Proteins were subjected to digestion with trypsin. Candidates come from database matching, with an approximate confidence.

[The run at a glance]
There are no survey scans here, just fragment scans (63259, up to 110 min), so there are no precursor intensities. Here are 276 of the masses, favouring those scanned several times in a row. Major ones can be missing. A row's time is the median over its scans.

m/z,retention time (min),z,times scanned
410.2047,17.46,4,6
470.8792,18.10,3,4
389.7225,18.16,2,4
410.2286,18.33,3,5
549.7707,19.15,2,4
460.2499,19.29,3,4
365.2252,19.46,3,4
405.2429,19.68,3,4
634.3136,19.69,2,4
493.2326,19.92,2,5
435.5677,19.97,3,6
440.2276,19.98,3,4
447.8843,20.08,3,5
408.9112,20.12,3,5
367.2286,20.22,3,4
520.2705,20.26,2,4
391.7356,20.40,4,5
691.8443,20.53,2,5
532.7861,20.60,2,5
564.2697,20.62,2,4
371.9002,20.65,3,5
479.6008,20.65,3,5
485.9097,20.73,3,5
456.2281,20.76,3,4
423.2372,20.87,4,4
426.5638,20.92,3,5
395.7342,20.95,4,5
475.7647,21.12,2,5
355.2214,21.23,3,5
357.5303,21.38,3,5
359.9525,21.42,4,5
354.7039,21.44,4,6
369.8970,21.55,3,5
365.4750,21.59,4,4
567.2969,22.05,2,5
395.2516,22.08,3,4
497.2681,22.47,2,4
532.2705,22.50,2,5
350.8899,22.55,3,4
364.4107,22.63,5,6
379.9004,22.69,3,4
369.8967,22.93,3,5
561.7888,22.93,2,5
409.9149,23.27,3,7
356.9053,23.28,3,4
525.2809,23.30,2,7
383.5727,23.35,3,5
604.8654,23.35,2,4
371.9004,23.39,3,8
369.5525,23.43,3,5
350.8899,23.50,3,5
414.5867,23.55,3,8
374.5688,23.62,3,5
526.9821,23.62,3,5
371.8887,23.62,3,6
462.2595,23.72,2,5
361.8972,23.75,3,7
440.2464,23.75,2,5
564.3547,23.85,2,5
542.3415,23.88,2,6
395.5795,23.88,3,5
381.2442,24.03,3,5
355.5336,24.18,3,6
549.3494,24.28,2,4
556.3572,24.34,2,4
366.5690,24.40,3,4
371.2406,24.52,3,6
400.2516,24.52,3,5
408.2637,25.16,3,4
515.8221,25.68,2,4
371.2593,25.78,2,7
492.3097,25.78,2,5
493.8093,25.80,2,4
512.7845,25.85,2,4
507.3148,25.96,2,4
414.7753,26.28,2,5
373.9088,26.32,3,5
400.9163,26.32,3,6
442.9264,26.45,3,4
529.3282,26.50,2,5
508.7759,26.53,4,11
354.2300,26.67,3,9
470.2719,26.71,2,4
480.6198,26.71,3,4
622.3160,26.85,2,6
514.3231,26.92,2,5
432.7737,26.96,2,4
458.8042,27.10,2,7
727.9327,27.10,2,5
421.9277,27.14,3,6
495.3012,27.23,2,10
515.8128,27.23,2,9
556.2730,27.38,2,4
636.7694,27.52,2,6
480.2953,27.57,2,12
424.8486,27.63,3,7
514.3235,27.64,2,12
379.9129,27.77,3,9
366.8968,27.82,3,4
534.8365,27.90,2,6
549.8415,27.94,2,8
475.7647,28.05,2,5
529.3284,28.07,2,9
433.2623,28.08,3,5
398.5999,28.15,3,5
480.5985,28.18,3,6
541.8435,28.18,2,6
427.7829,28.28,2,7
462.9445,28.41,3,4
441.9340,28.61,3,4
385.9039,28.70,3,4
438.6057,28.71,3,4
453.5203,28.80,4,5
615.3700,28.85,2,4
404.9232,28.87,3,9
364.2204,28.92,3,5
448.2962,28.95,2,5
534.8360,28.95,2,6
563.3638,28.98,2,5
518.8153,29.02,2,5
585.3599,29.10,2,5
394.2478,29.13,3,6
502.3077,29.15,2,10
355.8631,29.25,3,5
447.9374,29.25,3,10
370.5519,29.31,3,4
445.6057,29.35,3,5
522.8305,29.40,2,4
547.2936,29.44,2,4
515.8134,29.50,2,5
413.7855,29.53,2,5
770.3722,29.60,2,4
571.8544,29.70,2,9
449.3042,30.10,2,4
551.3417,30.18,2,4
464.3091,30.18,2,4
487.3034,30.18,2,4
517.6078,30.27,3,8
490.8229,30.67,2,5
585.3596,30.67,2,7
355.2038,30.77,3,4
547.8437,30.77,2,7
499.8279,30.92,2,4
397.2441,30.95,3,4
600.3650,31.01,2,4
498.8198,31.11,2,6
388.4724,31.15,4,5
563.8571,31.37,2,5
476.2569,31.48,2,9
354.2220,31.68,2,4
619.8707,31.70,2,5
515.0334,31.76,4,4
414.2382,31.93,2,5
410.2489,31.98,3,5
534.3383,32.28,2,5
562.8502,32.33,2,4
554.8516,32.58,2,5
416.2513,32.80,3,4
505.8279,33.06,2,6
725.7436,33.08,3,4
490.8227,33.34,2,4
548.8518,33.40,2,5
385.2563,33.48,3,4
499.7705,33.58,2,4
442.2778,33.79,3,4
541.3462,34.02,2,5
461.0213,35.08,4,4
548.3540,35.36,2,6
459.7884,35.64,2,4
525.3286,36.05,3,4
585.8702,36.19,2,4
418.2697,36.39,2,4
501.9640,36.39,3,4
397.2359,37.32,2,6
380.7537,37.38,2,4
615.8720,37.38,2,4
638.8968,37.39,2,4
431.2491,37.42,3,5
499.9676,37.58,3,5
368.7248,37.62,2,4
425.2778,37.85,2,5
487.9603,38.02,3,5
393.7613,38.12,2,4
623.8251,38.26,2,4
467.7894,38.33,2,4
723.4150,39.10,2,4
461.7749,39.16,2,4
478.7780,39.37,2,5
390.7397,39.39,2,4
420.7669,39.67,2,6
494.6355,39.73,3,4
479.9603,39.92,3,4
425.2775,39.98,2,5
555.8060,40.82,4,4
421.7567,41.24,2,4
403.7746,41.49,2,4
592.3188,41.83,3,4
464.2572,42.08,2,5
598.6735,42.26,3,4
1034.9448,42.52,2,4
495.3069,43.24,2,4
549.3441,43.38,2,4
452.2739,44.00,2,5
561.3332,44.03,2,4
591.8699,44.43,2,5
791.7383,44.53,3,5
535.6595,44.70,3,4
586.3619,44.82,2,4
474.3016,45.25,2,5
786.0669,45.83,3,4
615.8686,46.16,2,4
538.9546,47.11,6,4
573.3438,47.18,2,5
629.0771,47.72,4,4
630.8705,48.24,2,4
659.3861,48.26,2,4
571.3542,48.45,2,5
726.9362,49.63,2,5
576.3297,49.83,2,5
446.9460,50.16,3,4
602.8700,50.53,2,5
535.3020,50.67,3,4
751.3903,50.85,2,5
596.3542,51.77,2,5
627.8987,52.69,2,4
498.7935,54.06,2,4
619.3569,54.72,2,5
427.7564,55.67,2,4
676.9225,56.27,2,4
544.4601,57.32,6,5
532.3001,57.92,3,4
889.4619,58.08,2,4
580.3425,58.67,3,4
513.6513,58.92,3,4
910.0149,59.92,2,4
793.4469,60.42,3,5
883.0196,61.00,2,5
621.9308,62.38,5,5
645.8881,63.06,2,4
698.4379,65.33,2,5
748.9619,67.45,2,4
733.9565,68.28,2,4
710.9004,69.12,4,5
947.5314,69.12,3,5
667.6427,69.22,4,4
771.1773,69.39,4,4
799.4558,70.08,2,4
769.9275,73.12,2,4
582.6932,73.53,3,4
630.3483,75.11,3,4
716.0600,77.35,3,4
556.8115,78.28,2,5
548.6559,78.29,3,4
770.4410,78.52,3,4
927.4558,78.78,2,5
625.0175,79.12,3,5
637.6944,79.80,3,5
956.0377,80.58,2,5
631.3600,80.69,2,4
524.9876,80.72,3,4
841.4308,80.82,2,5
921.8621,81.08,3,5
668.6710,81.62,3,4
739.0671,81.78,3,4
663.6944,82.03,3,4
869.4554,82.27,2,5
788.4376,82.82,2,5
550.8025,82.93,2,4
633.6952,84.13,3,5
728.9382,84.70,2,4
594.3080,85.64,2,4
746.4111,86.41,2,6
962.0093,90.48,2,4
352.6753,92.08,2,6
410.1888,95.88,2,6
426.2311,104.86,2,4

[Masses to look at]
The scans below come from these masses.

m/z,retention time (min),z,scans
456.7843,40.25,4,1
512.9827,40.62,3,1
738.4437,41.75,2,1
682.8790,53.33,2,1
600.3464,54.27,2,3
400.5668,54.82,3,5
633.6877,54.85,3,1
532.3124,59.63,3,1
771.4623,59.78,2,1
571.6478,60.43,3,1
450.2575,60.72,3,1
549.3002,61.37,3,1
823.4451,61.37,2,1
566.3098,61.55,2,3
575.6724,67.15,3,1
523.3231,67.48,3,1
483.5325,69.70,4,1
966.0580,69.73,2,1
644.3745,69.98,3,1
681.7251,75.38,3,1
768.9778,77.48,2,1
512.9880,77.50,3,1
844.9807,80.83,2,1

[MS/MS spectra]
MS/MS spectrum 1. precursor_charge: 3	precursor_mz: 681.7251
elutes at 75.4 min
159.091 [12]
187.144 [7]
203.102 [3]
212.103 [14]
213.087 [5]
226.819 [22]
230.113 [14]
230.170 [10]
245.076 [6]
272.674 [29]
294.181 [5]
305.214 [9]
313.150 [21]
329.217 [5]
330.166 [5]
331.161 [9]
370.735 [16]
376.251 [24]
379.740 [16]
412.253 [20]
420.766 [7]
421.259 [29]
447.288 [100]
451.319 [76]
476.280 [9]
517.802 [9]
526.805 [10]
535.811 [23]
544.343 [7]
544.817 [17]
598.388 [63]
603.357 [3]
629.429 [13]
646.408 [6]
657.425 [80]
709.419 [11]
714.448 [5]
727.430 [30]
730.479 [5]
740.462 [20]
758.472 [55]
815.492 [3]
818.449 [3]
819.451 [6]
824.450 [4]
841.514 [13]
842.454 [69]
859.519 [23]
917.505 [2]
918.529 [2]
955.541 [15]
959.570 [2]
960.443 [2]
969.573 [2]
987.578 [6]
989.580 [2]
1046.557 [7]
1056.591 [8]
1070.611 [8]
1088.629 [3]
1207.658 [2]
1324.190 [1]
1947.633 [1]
Best match: (+304.21)-AAPLTTQTIDEFK(+304.21)
Assignment confidence: confident
Ions assigned:
203.102: int. TT
212.103: int. TQ-H2O
230.113: int. TQ
245.076: int. DE
305.214: cleaved tag
313.150: int. TTQ-H2O
330.166: int. TID
331.161: int. TTQ
376.251: b1
447.288: b2
451.319: y1
544.343: b3
598.388: y2
629.429: a4
657.425: b4
709.419: y3-H2O
727.430: y3
730.479: a5
740.462: b5-H2O
758.472: b5
824.450: y4-H2O
841.514: b6-H2O
842.454: y4
859.519: b6
955.541: y5
969.573: b7-H2O
987.578: b7
1056.591: y6
1070.611: b8-H2O
1088.629: b8

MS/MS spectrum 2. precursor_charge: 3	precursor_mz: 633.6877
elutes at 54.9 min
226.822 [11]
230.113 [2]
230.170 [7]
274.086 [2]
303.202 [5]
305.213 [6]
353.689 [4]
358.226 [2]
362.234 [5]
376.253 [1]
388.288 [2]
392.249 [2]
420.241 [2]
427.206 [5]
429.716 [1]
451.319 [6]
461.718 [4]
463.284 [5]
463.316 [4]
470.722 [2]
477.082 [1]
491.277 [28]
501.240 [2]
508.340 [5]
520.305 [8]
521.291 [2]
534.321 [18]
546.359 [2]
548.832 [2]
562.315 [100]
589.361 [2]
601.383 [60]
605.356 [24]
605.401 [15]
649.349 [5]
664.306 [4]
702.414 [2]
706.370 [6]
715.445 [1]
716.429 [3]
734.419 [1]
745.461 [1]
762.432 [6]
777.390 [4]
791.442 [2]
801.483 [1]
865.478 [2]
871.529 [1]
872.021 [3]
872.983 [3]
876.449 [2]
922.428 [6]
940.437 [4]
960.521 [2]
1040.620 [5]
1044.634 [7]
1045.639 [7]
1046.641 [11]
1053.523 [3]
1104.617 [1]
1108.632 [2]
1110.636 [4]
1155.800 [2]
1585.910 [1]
Best match: (+304.21)-SEQGM(+15.99)SLLQPGK(+304.21)
Assignment confidence: confident
Ions assigned:
303.202: y3(2+)
305.213: cleaved tag
392.249: b1
451.319: y1
508.340: y2
521.291: b2
605.401: y3
649.349: b3
706.370: b4
715.445: y4-H2O
716.429: y4-NH3
922.428: b6-H2O
940.437: b6
1046.641: y7
1053.523: b7

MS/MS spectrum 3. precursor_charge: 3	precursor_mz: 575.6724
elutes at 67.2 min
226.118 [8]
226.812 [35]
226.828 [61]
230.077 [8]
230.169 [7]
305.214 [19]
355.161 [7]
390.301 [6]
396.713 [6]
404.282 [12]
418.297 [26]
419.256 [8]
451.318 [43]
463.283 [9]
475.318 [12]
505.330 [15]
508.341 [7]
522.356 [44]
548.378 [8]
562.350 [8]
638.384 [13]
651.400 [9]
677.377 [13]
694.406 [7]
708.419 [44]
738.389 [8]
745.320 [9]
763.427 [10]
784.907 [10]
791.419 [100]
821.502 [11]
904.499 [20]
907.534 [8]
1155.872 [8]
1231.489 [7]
Best match: (+304.21)-ISGN(+0.98)NILGEAK(+304.21)
Assignment confidence: probable
Ions assigned:
230.077: int. N(+0.98)N
305.214: cleaved tag
390.301: a1
418.297: b1
451.318: y1
505.330: b2
522.356: y2
562.350: b3
651.400: y3
677.377: b4
708.419: y4
763.427: a5
791.419: b5
821.502: y5
904.499: b6

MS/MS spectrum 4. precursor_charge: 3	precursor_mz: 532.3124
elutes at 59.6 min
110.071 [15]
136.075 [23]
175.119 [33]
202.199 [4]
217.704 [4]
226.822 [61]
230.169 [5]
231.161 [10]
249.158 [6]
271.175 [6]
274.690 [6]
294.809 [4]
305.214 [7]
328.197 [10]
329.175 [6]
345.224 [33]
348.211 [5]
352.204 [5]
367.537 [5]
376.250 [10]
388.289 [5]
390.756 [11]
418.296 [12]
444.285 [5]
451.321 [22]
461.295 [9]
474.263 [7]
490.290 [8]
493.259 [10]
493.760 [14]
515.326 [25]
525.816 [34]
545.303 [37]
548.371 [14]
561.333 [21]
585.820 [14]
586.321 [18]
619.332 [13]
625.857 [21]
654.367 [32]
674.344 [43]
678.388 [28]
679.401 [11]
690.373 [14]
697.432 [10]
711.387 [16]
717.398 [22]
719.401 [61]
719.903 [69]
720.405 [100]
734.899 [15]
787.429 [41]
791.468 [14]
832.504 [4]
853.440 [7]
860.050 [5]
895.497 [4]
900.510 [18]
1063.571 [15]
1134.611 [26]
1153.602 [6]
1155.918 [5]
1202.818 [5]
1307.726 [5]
Best match: (+304.21)-RAYILEAEGIR
Assignment confidence: confident
Ions assigned:
136.075: immonium Y
175.119: y1
231.161: b1(2+)
271.175: y2-NH3
305.214: cleaved tag
328.197: y3-NH3
345.224: y3
348.211: b3(2+)
461.295: b5(2+)
474.263: y4
515.326: b2-NH3
525.816: b6(2+)
545.303: y5
561.333: b7(2+)
625.857: b8(2+)
654.367: b9(2+)
674.344: y6
678.388: b3-NH3
787.429: y7
791.468: b4-NH3
900.510: y8
1063.571: y9
1134.611: y10
1307.726: b9

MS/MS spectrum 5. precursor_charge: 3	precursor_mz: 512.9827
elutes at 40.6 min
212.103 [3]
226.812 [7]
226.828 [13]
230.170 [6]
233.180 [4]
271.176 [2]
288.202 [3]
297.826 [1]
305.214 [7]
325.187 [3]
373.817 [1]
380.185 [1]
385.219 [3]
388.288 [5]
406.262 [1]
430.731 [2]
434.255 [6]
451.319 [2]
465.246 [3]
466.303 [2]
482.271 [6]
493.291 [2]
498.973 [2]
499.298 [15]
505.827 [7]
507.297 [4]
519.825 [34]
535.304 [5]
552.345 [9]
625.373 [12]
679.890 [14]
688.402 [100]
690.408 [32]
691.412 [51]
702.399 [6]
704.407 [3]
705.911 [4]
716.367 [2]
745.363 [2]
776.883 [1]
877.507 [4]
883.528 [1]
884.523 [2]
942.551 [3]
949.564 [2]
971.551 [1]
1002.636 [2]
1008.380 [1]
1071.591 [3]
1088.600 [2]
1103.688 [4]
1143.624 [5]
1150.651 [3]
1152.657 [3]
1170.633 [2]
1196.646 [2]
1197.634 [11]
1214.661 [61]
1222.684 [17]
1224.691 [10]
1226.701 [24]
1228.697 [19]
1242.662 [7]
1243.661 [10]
Best match: (+304.21)-ETAK(+304.21)PNLR
Assignment confidence: confident
Ions assigned:
271.176: y2-NH3
288.202: y2
305.214: cleaved tag
385.219: y3-NH3
406.262: a1
434.255: b1
466.303: y5(2+)
482.271: y4-NH3
499.298: y4
519.825: b4(2+)
535.304: b2
552.345: y7(2+)
625.373: b6(2+)
1002.636: y6
1103.688: y7

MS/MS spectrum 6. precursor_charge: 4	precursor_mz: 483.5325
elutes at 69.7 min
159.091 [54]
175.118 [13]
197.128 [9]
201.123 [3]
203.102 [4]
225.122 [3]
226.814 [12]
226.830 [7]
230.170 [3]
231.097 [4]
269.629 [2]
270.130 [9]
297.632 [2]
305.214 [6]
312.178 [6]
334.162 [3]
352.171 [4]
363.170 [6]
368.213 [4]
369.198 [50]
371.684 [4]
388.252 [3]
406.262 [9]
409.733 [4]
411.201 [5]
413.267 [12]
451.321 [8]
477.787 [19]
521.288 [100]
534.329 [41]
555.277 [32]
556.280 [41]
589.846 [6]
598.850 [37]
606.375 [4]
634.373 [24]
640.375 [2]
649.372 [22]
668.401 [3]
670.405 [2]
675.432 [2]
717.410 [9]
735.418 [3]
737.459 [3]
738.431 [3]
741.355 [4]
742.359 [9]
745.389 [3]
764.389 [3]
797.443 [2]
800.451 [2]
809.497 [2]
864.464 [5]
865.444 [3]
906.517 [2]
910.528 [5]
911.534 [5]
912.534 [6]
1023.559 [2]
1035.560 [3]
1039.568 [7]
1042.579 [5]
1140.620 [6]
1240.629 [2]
Best match: (+304.21)-TDITELEAFRK(+304.21)
Assignment confidence: confident
Ions assigned:
203.102: int. TE-CO
231.097: int. TE
305.214: cleaved tag
406.262: b1
413.267: y4(2+)
451.321: y1
477.787: y5(2+)
521.288: b2
534.329: y6(2+)
589.846: y7-H2O(2+)
598.850: y7(2+)
606.375: a3
634.373: b3
640.375: y8-H2O(2+)
649.372: y8(2+)
717.410: b4-H2O
735.418: b4
737.459: y3-NH3
864.464: b5

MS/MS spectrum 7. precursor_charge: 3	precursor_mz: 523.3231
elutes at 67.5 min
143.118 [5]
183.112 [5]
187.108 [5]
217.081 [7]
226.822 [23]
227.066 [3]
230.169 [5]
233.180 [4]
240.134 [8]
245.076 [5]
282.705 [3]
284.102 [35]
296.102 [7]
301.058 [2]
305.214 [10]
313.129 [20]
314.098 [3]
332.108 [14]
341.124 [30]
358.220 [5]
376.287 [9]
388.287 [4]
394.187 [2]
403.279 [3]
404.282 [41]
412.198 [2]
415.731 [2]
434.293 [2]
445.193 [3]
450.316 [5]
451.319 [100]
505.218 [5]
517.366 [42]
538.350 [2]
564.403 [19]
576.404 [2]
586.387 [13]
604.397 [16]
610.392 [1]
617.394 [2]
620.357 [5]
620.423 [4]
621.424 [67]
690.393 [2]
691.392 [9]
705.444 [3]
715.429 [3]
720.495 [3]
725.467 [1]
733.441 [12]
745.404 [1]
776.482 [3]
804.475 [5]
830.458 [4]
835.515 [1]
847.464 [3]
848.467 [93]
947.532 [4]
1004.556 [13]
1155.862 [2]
Best match: (+304.21)-VISEDVGLK(+304.21)
Assignment confidence: confident
Ions assigned:
217.081: int. SE
227.066: int. ED-H2O
245.076: int. ED
282.705: y2(2+)
305.214: cleaved tag
314.098: int. SED-H2O
332.108: int. SED
376.287: a1
404.282: b1
434.293: y1-NH3
445.193: int. ISED
451.319: y1
517.366: b2
564.403: y2
576.404: a3
586.387: b3-H2O
604.397: b3
621.424: y3
705.444: a4
715.429: b4-H2O
720.495: y4
733.441: b4
830.458: b5-H2O
835.515: y5
848.467: b5
947.532: b6
1004.556: b7

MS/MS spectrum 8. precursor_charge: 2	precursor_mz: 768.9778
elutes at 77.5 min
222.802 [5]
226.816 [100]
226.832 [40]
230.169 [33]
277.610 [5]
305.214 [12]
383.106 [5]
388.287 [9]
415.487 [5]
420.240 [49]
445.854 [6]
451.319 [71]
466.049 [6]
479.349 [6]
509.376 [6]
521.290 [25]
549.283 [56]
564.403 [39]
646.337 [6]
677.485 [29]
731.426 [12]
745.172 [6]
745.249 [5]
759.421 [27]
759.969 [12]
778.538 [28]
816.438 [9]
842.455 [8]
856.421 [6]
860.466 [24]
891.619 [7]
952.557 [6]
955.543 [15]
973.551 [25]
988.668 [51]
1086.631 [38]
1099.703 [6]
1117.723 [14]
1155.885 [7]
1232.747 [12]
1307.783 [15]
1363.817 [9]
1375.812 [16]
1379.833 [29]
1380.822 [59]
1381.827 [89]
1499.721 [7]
Best match: (+304.21)-DEPLTLLK(+304.21)
Assignment confidence: confident
Ions assigned:
305.214: cleaved tag
420.240: b1
451.319: y1
521.290: a2
549.283: b2
564.403: y2
646.337: b3
677.485: y3
731.426: a4
759.421: b4
759.969: parent-H2O(2+)
778.538: y4
842.455: b5-H2O
860.466: b5
891.619: y5
955.543: b6-H2O
973.551: b6
988.668: y6
1086.631: b7
1099.703: y7-H2O
1117.723: y7

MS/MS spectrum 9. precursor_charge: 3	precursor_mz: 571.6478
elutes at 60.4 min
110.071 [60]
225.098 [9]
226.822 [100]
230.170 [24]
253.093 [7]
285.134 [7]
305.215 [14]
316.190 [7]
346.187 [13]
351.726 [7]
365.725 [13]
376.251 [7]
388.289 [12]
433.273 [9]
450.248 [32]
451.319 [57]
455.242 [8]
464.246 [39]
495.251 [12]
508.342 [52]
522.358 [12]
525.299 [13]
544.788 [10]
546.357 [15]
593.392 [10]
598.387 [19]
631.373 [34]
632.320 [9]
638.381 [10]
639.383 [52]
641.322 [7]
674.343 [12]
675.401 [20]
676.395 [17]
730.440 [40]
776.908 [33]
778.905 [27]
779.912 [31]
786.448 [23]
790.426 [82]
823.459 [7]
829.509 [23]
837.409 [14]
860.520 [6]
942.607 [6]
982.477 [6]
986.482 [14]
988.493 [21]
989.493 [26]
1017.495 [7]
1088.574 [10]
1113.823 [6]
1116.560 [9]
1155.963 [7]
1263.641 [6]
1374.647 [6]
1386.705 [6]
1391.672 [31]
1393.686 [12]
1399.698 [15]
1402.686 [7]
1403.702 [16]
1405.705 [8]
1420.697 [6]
Best match: (+304.21)-AGLEDHFMGK(+304.21)
Assignment confidence: confident
Ions assigned:
110.071: immonium H
305.215: cleaved tag
376.251: b1
433.273: b2
451.319: y1
455.242: b6-H2O(2+)
464.246: b6(2+)
508.342: y2
546.357: b3
632.320: y8-NH3(2+)
639.383: y3
675.401: b4
786.448: y4
790.426: b5
1263.641: y8-NH3

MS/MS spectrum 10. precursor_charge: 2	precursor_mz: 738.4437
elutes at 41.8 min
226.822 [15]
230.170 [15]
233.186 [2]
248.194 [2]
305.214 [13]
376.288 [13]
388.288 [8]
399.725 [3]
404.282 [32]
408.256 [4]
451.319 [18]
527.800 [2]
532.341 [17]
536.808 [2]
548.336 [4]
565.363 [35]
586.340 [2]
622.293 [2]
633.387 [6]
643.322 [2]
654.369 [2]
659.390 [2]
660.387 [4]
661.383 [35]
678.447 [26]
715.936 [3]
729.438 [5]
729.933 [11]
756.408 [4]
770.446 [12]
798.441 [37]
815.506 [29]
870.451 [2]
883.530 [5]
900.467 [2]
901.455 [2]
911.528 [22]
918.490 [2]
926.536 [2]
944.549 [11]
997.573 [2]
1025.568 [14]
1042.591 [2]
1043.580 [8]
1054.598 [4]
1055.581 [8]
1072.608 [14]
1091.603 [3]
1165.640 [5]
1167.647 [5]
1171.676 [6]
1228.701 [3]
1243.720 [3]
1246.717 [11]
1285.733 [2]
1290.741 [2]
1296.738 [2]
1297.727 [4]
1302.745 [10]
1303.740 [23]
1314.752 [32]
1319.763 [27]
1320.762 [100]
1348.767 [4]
Best match: (+304.21)-VQEHLNK(+304.21)
Assignment confidence: confident
Ions assigned:
305.214: cleaved tag
376.288: a1
399.725: b4(2+)
404.282: b1
408.256: y4(2+)
451.319: y1
527.800: y6-H2O(2+)
532.341: b2
536.808: y6(2+)
548.336: y2-NH3
565.363: y2
633.387: a3
661.383: b3
678.447: y3
729.438: parent-H2O(2+)
729.933: parent-NH3(2+)
770.446: a4
798.441: b4
815.506: y4
883.530: a5
911.528: b5
926.536: y5-H2O
944.549: y5
997.573: a6
1025.568: b6
1054.598: y6-H2O
1055.581: y6-NH3
1072.608: y6

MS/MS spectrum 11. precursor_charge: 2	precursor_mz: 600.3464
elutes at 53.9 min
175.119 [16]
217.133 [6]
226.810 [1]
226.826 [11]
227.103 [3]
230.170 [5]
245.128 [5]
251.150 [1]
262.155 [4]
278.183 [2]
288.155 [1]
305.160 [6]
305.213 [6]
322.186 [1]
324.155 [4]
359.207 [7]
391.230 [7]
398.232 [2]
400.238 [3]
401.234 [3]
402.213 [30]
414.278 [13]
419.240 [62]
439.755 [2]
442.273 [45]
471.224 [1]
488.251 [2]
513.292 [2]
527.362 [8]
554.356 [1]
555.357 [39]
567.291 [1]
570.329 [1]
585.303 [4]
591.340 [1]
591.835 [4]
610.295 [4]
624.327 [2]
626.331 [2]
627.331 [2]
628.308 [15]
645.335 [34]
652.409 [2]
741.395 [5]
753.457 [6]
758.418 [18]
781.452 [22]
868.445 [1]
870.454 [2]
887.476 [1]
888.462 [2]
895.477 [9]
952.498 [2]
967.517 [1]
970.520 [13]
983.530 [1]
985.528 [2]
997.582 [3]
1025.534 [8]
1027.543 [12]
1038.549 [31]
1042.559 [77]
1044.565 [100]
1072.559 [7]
Best match: (+304.21)-HLPEPFR
Assignment confidence: confident
Ions assigned:
175.119: y1
217.133: int. PF-CO
227.103: int. PE
245.128: int. PF
305.160: y2-NH3
305.213: cleaved tag
322.186: y2
324.155: int. PEP
391.230: b4(2+)
402.213: y3-NH3
414.278: a1
419.240: y3
439.755: b5(2+)
442.273: b1
471.224: int. PEPF
513.292: b6(2+)
527.362: a2
555.357: b2
591.340: parent-H2O(2+)
591.835: parent-NH3(2+)
628.308: y5-NH3
645.335: y5
652.409: b3
741.395: y6-NH3
753.457: a4
758.418: y6
781.452: b4

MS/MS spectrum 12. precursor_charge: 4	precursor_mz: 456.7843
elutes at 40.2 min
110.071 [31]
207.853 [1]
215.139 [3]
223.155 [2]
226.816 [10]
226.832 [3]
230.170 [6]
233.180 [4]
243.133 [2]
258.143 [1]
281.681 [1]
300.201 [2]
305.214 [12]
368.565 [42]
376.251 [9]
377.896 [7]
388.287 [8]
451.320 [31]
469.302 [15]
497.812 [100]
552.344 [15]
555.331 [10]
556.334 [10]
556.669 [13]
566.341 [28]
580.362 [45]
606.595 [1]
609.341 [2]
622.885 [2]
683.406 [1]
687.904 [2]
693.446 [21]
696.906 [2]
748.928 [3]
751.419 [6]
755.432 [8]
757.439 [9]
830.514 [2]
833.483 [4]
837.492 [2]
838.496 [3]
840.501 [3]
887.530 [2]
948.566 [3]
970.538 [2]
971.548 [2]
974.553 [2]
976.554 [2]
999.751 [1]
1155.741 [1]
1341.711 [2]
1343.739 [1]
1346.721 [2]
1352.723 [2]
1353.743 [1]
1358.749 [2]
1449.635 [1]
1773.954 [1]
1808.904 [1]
Best match: (+304.21)-AEK(+304.21)GHLEK(+304.21)
Assignment confidence: confident
Ions assigned:
110.071: immonium H
215.139: int. LE-CO
243.133: int. LE
281.681: y2-H2O(2+)
305.214: cleaved tag
376.251: b1
377.896: b5(3+)
451.320: y1
469.302: b3(2+)
497.812: b4(2+)
566.341: b5(2+)
580.362: y2
622.885: b6(2+)
693.446: y3
887.530: y5

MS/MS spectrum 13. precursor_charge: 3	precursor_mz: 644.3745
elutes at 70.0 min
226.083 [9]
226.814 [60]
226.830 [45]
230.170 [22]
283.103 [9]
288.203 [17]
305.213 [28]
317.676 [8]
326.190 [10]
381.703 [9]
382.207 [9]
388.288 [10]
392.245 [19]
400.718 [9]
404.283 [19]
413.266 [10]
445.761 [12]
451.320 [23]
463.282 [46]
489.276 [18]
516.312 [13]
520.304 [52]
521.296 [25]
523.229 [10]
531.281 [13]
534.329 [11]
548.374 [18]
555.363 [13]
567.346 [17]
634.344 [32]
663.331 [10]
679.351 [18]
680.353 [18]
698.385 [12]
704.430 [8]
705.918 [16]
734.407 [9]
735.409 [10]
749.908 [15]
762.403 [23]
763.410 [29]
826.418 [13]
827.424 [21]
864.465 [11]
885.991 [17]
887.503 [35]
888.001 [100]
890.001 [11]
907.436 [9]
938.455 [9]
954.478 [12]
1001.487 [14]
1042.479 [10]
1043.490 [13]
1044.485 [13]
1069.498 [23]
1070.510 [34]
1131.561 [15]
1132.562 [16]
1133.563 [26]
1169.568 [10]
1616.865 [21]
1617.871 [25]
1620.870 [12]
The same neutral mass as scan 6, at another charge and at about the same time. Shared peaks include that scan's b2, b4, b5, y1, y4(2+) and y6(2+).
Best match: (+304.21)-TDITELEAFRK(+304.21)
Assignment confidence: probable
Ions assigned:
305.213: cleaved tag
413.266: y4(2+)
451.320: y1
521.296: b2
534.329: y6(2+)
705.918: y9(2+)
735.409: b4
864.465: b5

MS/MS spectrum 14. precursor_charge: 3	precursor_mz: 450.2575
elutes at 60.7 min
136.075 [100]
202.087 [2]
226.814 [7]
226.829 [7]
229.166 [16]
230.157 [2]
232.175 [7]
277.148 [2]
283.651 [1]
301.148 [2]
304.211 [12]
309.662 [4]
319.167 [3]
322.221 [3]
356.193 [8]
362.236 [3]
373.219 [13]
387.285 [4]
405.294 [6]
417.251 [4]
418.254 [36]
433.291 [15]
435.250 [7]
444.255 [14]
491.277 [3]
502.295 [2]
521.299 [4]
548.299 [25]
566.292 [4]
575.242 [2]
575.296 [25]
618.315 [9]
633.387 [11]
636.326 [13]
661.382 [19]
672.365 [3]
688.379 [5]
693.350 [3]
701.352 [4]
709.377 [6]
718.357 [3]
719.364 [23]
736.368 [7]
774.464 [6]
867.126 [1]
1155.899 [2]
Best match: (+304.21)-GEGLLMAPTR
Assignment confidence: confident
Ions assigned:
356.193: y3-NH3
362.236: b1
373.219: y3
444.255: y4
491.277: b2
548.299: b3
575.296: y5
633.387: a4
661.382: b4
688.379: y6
774.464: b5

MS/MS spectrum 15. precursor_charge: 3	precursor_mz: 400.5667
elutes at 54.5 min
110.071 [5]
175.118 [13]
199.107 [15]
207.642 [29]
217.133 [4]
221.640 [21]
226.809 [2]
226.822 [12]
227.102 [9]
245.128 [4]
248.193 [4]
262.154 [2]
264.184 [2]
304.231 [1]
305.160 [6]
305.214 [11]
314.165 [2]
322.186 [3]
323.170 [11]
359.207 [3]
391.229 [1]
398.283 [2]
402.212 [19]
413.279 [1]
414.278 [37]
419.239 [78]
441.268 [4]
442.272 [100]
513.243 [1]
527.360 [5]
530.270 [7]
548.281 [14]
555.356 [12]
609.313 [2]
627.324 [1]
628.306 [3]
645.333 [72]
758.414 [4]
Same neutral mass as scan 11, at another charge. The peaks in common include scan 11's b1, b2, b4(2+), y1, y2, y3, y5 and y6.
Best match: (+304.21)-HLPEPFR
Assignment confidence: confident
Ions assigned:
110.071: immonium H
175.118: y1
199.107: int. PE-CO
217.133: int. PF-CO
221.640: b1(2+)
227.102: int. PE
245.128: int. PF
305.160: y2-NH3
305.214: cleaved tag
314.165: y5-H2O(2+)
322.186: y2
323.170: y5(2+)
391.229: b4(2+)
402.212: y3-NH3
414.278: a1
419.239: y3
442.272: b1
527.360: a2
530.270: y4-H2O
548.281: y4
555.356: b2
627.324: y5-H2O
628.306: y5-NH3
645.333: y5
758.414: y6

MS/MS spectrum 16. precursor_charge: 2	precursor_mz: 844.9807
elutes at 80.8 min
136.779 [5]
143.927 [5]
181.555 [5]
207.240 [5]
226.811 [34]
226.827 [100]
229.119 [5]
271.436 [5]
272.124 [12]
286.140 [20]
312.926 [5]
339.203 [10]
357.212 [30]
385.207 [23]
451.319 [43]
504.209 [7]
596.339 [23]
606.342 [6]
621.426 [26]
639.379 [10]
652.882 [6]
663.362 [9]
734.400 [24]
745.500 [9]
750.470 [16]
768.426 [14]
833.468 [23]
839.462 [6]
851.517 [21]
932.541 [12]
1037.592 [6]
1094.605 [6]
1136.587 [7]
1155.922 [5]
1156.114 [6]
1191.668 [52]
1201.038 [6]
Best match: LDGVIPGWTEGLK(+304.21)
Assignment confidence: confident
Ions assigned:
229.119: b2
272.124: int. DGV
286.140: b3
357.212: a4
385.207: b4
451.319: y1
596.339: y8(2+)
621.426: y3
652.882: y9(2+)
750.470: y4
851.517: y5
1037.592: y6
1094.605: y7
1191.668: y8

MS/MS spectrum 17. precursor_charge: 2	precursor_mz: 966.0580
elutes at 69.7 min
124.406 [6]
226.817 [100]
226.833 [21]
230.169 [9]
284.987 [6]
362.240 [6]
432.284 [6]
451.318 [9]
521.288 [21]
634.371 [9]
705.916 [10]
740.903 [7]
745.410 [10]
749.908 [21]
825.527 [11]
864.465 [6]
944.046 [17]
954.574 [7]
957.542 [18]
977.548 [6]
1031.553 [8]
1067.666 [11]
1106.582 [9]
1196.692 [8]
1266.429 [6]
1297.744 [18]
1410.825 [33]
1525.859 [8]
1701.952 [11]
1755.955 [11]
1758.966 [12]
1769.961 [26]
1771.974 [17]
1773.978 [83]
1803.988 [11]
The same neutral mass as scan 13, at another charge and at about the same time. Shared peaks include scan 13's b2, b5, y1 and y9(2+).
Best match: (+304.21)-TDITELEAFRK(+304.21)
Assignment confidence: confident
Ions assigned:
451.318: y1
521.288: b2
634.371: b3
705.916: y9(2+)
740.903: b10(2+)
825.527: y4
864.465: b5
954.574: y5
957.542: parent-NH3(2+)
977.548: b6
1067.666: y6
1106.582: b7
1196.692: y7
1297.744: y8
1410.825: y9
1525.859: y10

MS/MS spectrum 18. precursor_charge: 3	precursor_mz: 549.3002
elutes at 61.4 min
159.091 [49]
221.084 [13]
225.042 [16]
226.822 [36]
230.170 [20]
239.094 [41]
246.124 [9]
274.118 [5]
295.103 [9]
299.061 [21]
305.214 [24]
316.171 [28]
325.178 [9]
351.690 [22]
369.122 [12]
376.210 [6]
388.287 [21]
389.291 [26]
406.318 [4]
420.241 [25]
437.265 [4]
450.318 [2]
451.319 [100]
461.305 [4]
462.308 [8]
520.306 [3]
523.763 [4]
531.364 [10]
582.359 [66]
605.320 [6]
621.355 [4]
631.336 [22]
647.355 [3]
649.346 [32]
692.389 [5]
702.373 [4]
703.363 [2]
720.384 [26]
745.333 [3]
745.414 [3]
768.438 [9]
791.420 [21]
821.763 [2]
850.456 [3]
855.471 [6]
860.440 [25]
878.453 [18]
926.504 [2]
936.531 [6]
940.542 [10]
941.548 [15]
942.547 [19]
Best match: (+304.21)-DQTAASWMK(+304.21)
Assignment confidence: confident
Ions assigned:
159.091: immonium W
246.124: int. SW-CO
274.118: int. SW
305.214: cleaved tag
376.210: y3-NH3(2+)
420.241: b1
451.319: y1
520.306: a2
582.359: y2
605.320: y8-NH3(2+)
621.355: a3
631.336: b3-H2O
649.346: b3
692.389: a4
702.373: b4-H2O
703.363: b4-NH3
720.384: b4
768.438: y3
791.420: b5
850.456: a6
855.471: y4
860.440: b6-H2O
878.453: b6
926.504: y5

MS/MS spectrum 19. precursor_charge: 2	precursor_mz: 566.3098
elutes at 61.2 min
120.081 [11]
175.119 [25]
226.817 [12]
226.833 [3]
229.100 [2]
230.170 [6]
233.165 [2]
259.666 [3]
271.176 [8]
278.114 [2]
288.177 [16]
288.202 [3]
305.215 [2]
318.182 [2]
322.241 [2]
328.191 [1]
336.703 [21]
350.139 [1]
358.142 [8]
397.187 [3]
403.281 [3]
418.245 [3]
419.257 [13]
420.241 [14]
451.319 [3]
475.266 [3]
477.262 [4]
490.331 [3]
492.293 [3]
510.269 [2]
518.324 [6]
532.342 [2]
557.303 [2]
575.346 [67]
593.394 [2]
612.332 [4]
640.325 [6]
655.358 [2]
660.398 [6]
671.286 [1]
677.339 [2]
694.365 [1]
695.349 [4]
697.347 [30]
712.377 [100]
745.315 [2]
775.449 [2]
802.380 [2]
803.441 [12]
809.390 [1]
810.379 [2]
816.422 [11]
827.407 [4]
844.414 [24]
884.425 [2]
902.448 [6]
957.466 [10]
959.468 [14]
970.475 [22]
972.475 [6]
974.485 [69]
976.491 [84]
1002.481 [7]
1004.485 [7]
Best match: (+304.21)-DGYGFLR
Assignment confidence: confident
Ions assigned:
120.081: immonium F
175.119: y1
271.176: y2-NH3
278.114: int. GYG
288.202: y2
305.215: cleaved tag
318.182: int. GFL
418.245: y3-NH3
420.241: b1
475.266: y4-NH3
477.262: b2
492.293: y4
557.303: parent-H2O(2+)
612.332: a3
640.325: b3
655.358: y5
695.349: y6-NH3
697.347: b4
712.377: y6
816.422: a5
844.414: b5

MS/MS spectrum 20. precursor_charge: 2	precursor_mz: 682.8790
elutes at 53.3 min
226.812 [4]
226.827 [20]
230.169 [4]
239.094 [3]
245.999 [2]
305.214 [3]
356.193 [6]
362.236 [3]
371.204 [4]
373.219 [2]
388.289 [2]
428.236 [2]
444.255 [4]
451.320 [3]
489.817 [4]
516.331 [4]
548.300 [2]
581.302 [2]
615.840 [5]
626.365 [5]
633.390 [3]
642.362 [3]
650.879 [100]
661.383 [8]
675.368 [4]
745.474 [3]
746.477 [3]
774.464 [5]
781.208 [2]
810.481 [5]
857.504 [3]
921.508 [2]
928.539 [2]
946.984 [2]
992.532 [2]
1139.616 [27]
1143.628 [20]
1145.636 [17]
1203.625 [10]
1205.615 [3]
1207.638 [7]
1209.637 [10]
Against scan 14, this peptide measures about 15.99 Da heavier. Recurring here: that scan's b1, b3, b4, b5, y3 and y4.
Best match: (+304.21)-GEGLLM(+15.99)APTR
Assignment confidence: probable
Ions assigned:
305.214: cleaved tag
356.193: y3-NH3
362.236: b1
373.219: y3
444.255: y4
548.300: b3
633.390: a4
650.879: parent-CH4SO(2+)
661.383: b4
746.477: a5
774.464: b5
810.481: y8-CH4SO
857.504: b6-CH4SO
921.508: b6
928.539: b7-CH4SO
992.532: b7

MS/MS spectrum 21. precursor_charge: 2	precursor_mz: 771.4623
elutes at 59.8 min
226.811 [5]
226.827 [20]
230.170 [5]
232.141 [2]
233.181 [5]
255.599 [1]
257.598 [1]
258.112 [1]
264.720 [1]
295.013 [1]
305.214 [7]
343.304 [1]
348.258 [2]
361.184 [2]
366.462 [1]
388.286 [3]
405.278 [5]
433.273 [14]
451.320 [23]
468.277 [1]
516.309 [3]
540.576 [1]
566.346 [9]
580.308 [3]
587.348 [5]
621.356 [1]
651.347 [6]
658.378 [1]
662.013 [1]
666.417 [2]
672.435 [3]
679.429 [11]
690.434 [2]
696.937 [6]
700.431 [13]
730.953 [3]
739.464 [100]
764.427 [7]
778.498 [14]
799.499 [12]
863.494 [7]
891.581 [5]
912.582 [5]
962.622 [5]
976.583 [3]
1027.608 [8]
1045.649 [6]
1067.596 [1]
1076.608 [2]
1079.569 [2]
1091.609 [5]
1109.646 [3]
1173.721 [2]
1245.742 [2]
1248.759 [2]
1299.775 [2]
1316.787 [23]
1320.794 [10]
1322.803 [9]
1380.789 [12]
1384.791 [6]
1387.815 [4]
Best match: (+304.21)-QM(+15.99)AIVLDK(+304.21)
Assignment confidence: confident
Ions assigned:
305.214: cleaved tag
405.278: a1
433.273: b1
451.320: y1
516.309: b2-CH4SO
566.346: y2
580.308: b2
587.348: b3-CH4SO
651.347: b3
679.429: y3
700.431: b4-CH4SO
739.464: parent-CH4SO(2+)
764.427: b4
778.498: y4
799.499: b5-CH4SO
863.494: b5
891.581: y5
912.582: b6-CH4SO
962.622: y6
976.583: b6
1027.608: b7-CH4SO
1045.649: y7-CH4SO
1091.609: b7
1109.646: y7

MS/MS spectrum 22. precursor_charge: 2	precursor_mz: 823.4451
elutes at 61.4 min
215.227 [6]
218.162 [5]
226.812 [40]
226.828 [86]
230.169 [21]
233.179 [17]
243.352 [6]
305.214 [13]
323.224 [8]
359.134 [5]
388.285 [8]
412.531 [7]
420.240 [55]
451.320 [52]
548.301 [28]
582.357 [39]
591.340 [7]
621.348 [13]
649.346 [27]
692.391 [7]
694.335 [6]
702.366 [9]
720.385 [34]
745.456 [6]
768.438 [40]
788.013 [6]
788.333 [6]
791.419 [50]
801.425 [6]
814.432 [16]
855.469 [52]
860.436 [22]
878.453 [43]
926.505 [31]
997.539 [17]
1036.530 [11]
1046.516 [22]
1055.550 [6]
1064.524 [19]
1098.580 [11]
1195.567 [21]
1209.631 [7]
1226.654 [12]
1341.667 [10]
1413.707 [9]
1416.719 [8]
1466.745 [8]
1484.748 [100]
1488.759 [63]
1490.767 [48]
Same neutral mass as scan 18, in a different charge state and at about the same time. Recurring here: that scan's b4, b5, b6, y1, y2, y3, y4 and y5.
Best match: (+304.21)-DQTAASWMK(+304.21)
Assignment confidence: confident
Ions assigned:
305.214: cleaved tag
420.240: b1
451.320: y1
548.301: b2
582.357: y2
621.348: a3
649.346: b3
692.391: a4
702.366: b4-H2O
720.385: b4
768.438: y3
791.419: b5
814.432: parent-H2O(2+)
855.469: y4
860.436: b6-H2O
878.453: b6
926.505: y5
997.539: y6
1036.530: a7
1046.516: b7-H2O
1064.524: b7
1098.580: y7
1195.567: b8
1209.631: y8-NH3
1226.654: y8

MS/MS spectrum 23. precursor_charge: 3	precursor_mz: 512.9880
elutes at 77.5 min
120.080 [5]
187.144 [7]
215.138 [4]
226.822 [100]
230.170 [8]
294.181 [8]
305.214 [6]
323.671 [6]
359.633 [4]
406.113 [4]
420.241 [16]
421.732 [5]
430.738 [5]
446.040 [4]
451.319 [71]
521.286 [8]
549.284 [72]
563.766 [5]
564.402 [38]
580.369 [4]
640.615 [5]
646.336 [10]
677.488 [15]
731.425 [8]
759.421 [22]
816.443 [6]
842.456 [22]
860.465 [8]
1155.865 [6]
Same neutral mass as scan 8, in a different charge state and at about the same time. The peaks in common include scan 8's b1, b2, b3, b4, b5, y1, y2 and y3.
Best match: (+304.21)-DEPLTLLK(+304.21)
Assignment confidence: confident
Ions assigned:
187.144: int. LT-CO
215.138: int. LT
305.214: cleaved tag
420.241: b1
451.319: y1
521.286: a2
549.284: b2
564.402: y2
646.336: b3
677.488: y3
731.425: a4
759.421: b4
842.456: b5-H2O
860.465: b5

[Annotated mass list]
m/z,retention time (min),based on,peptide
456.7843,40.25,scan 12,(+304.21)-AEK(+304.21)GHLEK(+304.21)
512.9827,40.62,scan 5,(+304.21)-ETAK(+304.21)PNLR
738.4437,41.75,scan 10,(+304.21)-VQEHLNK(+304.21)
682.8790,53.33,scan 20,(+304.21)-GEGLLM(+15.99)APTR
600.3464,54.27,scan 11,(+304.21)-HLPEPFR
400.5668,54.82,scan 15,(+304.21)-HLPEPFR
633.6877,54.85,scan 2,(+304.21)-SEQGM(+15.99)SLLQPGK(+304.21)
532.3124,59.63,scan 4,(+304.21)-RAYILEAEGIR
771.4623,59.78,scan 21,(+304.21)-QM(+15.99)AIVLDK(+304.21)
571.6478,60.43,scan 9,(+304.21)-AGLEDHFMGK(+304.21)
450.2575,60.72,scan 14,(+304.21)-GEGLLMAPTR
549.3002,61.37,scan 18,(+304.21)-DQTAASWMK(+304.21)
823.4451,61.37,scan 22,(+304.21)-DQTAASWMK(+304.21)
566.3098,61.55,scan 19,(+304.21)-DGYGFLR
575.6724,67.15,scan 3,(+304.21)-ISGN(+0.98)NILGEAK(+304.21)
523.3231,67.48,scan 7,(+304.21)-VISEDVGLK(+304.21)
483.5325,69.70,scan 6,(+304.21)-TDITELEAFRK(+304.21)
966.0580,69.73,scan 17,(+304.21)-TDITELEAFRK(+304.21)
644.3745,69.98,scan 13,(+304.21)-TDITELEAFRK(+304.21)
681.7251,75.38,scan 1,(+304.21)-AAPLTTQTIDEFK(+304.21)
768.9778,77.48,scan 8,(+304.21)-DEPLTLLK(+304.21)
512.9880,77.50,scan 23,(+304.21)-DEPLTLLK(+304.21)
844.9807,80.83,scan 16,LDGVIPGWTEGLK(+304.21)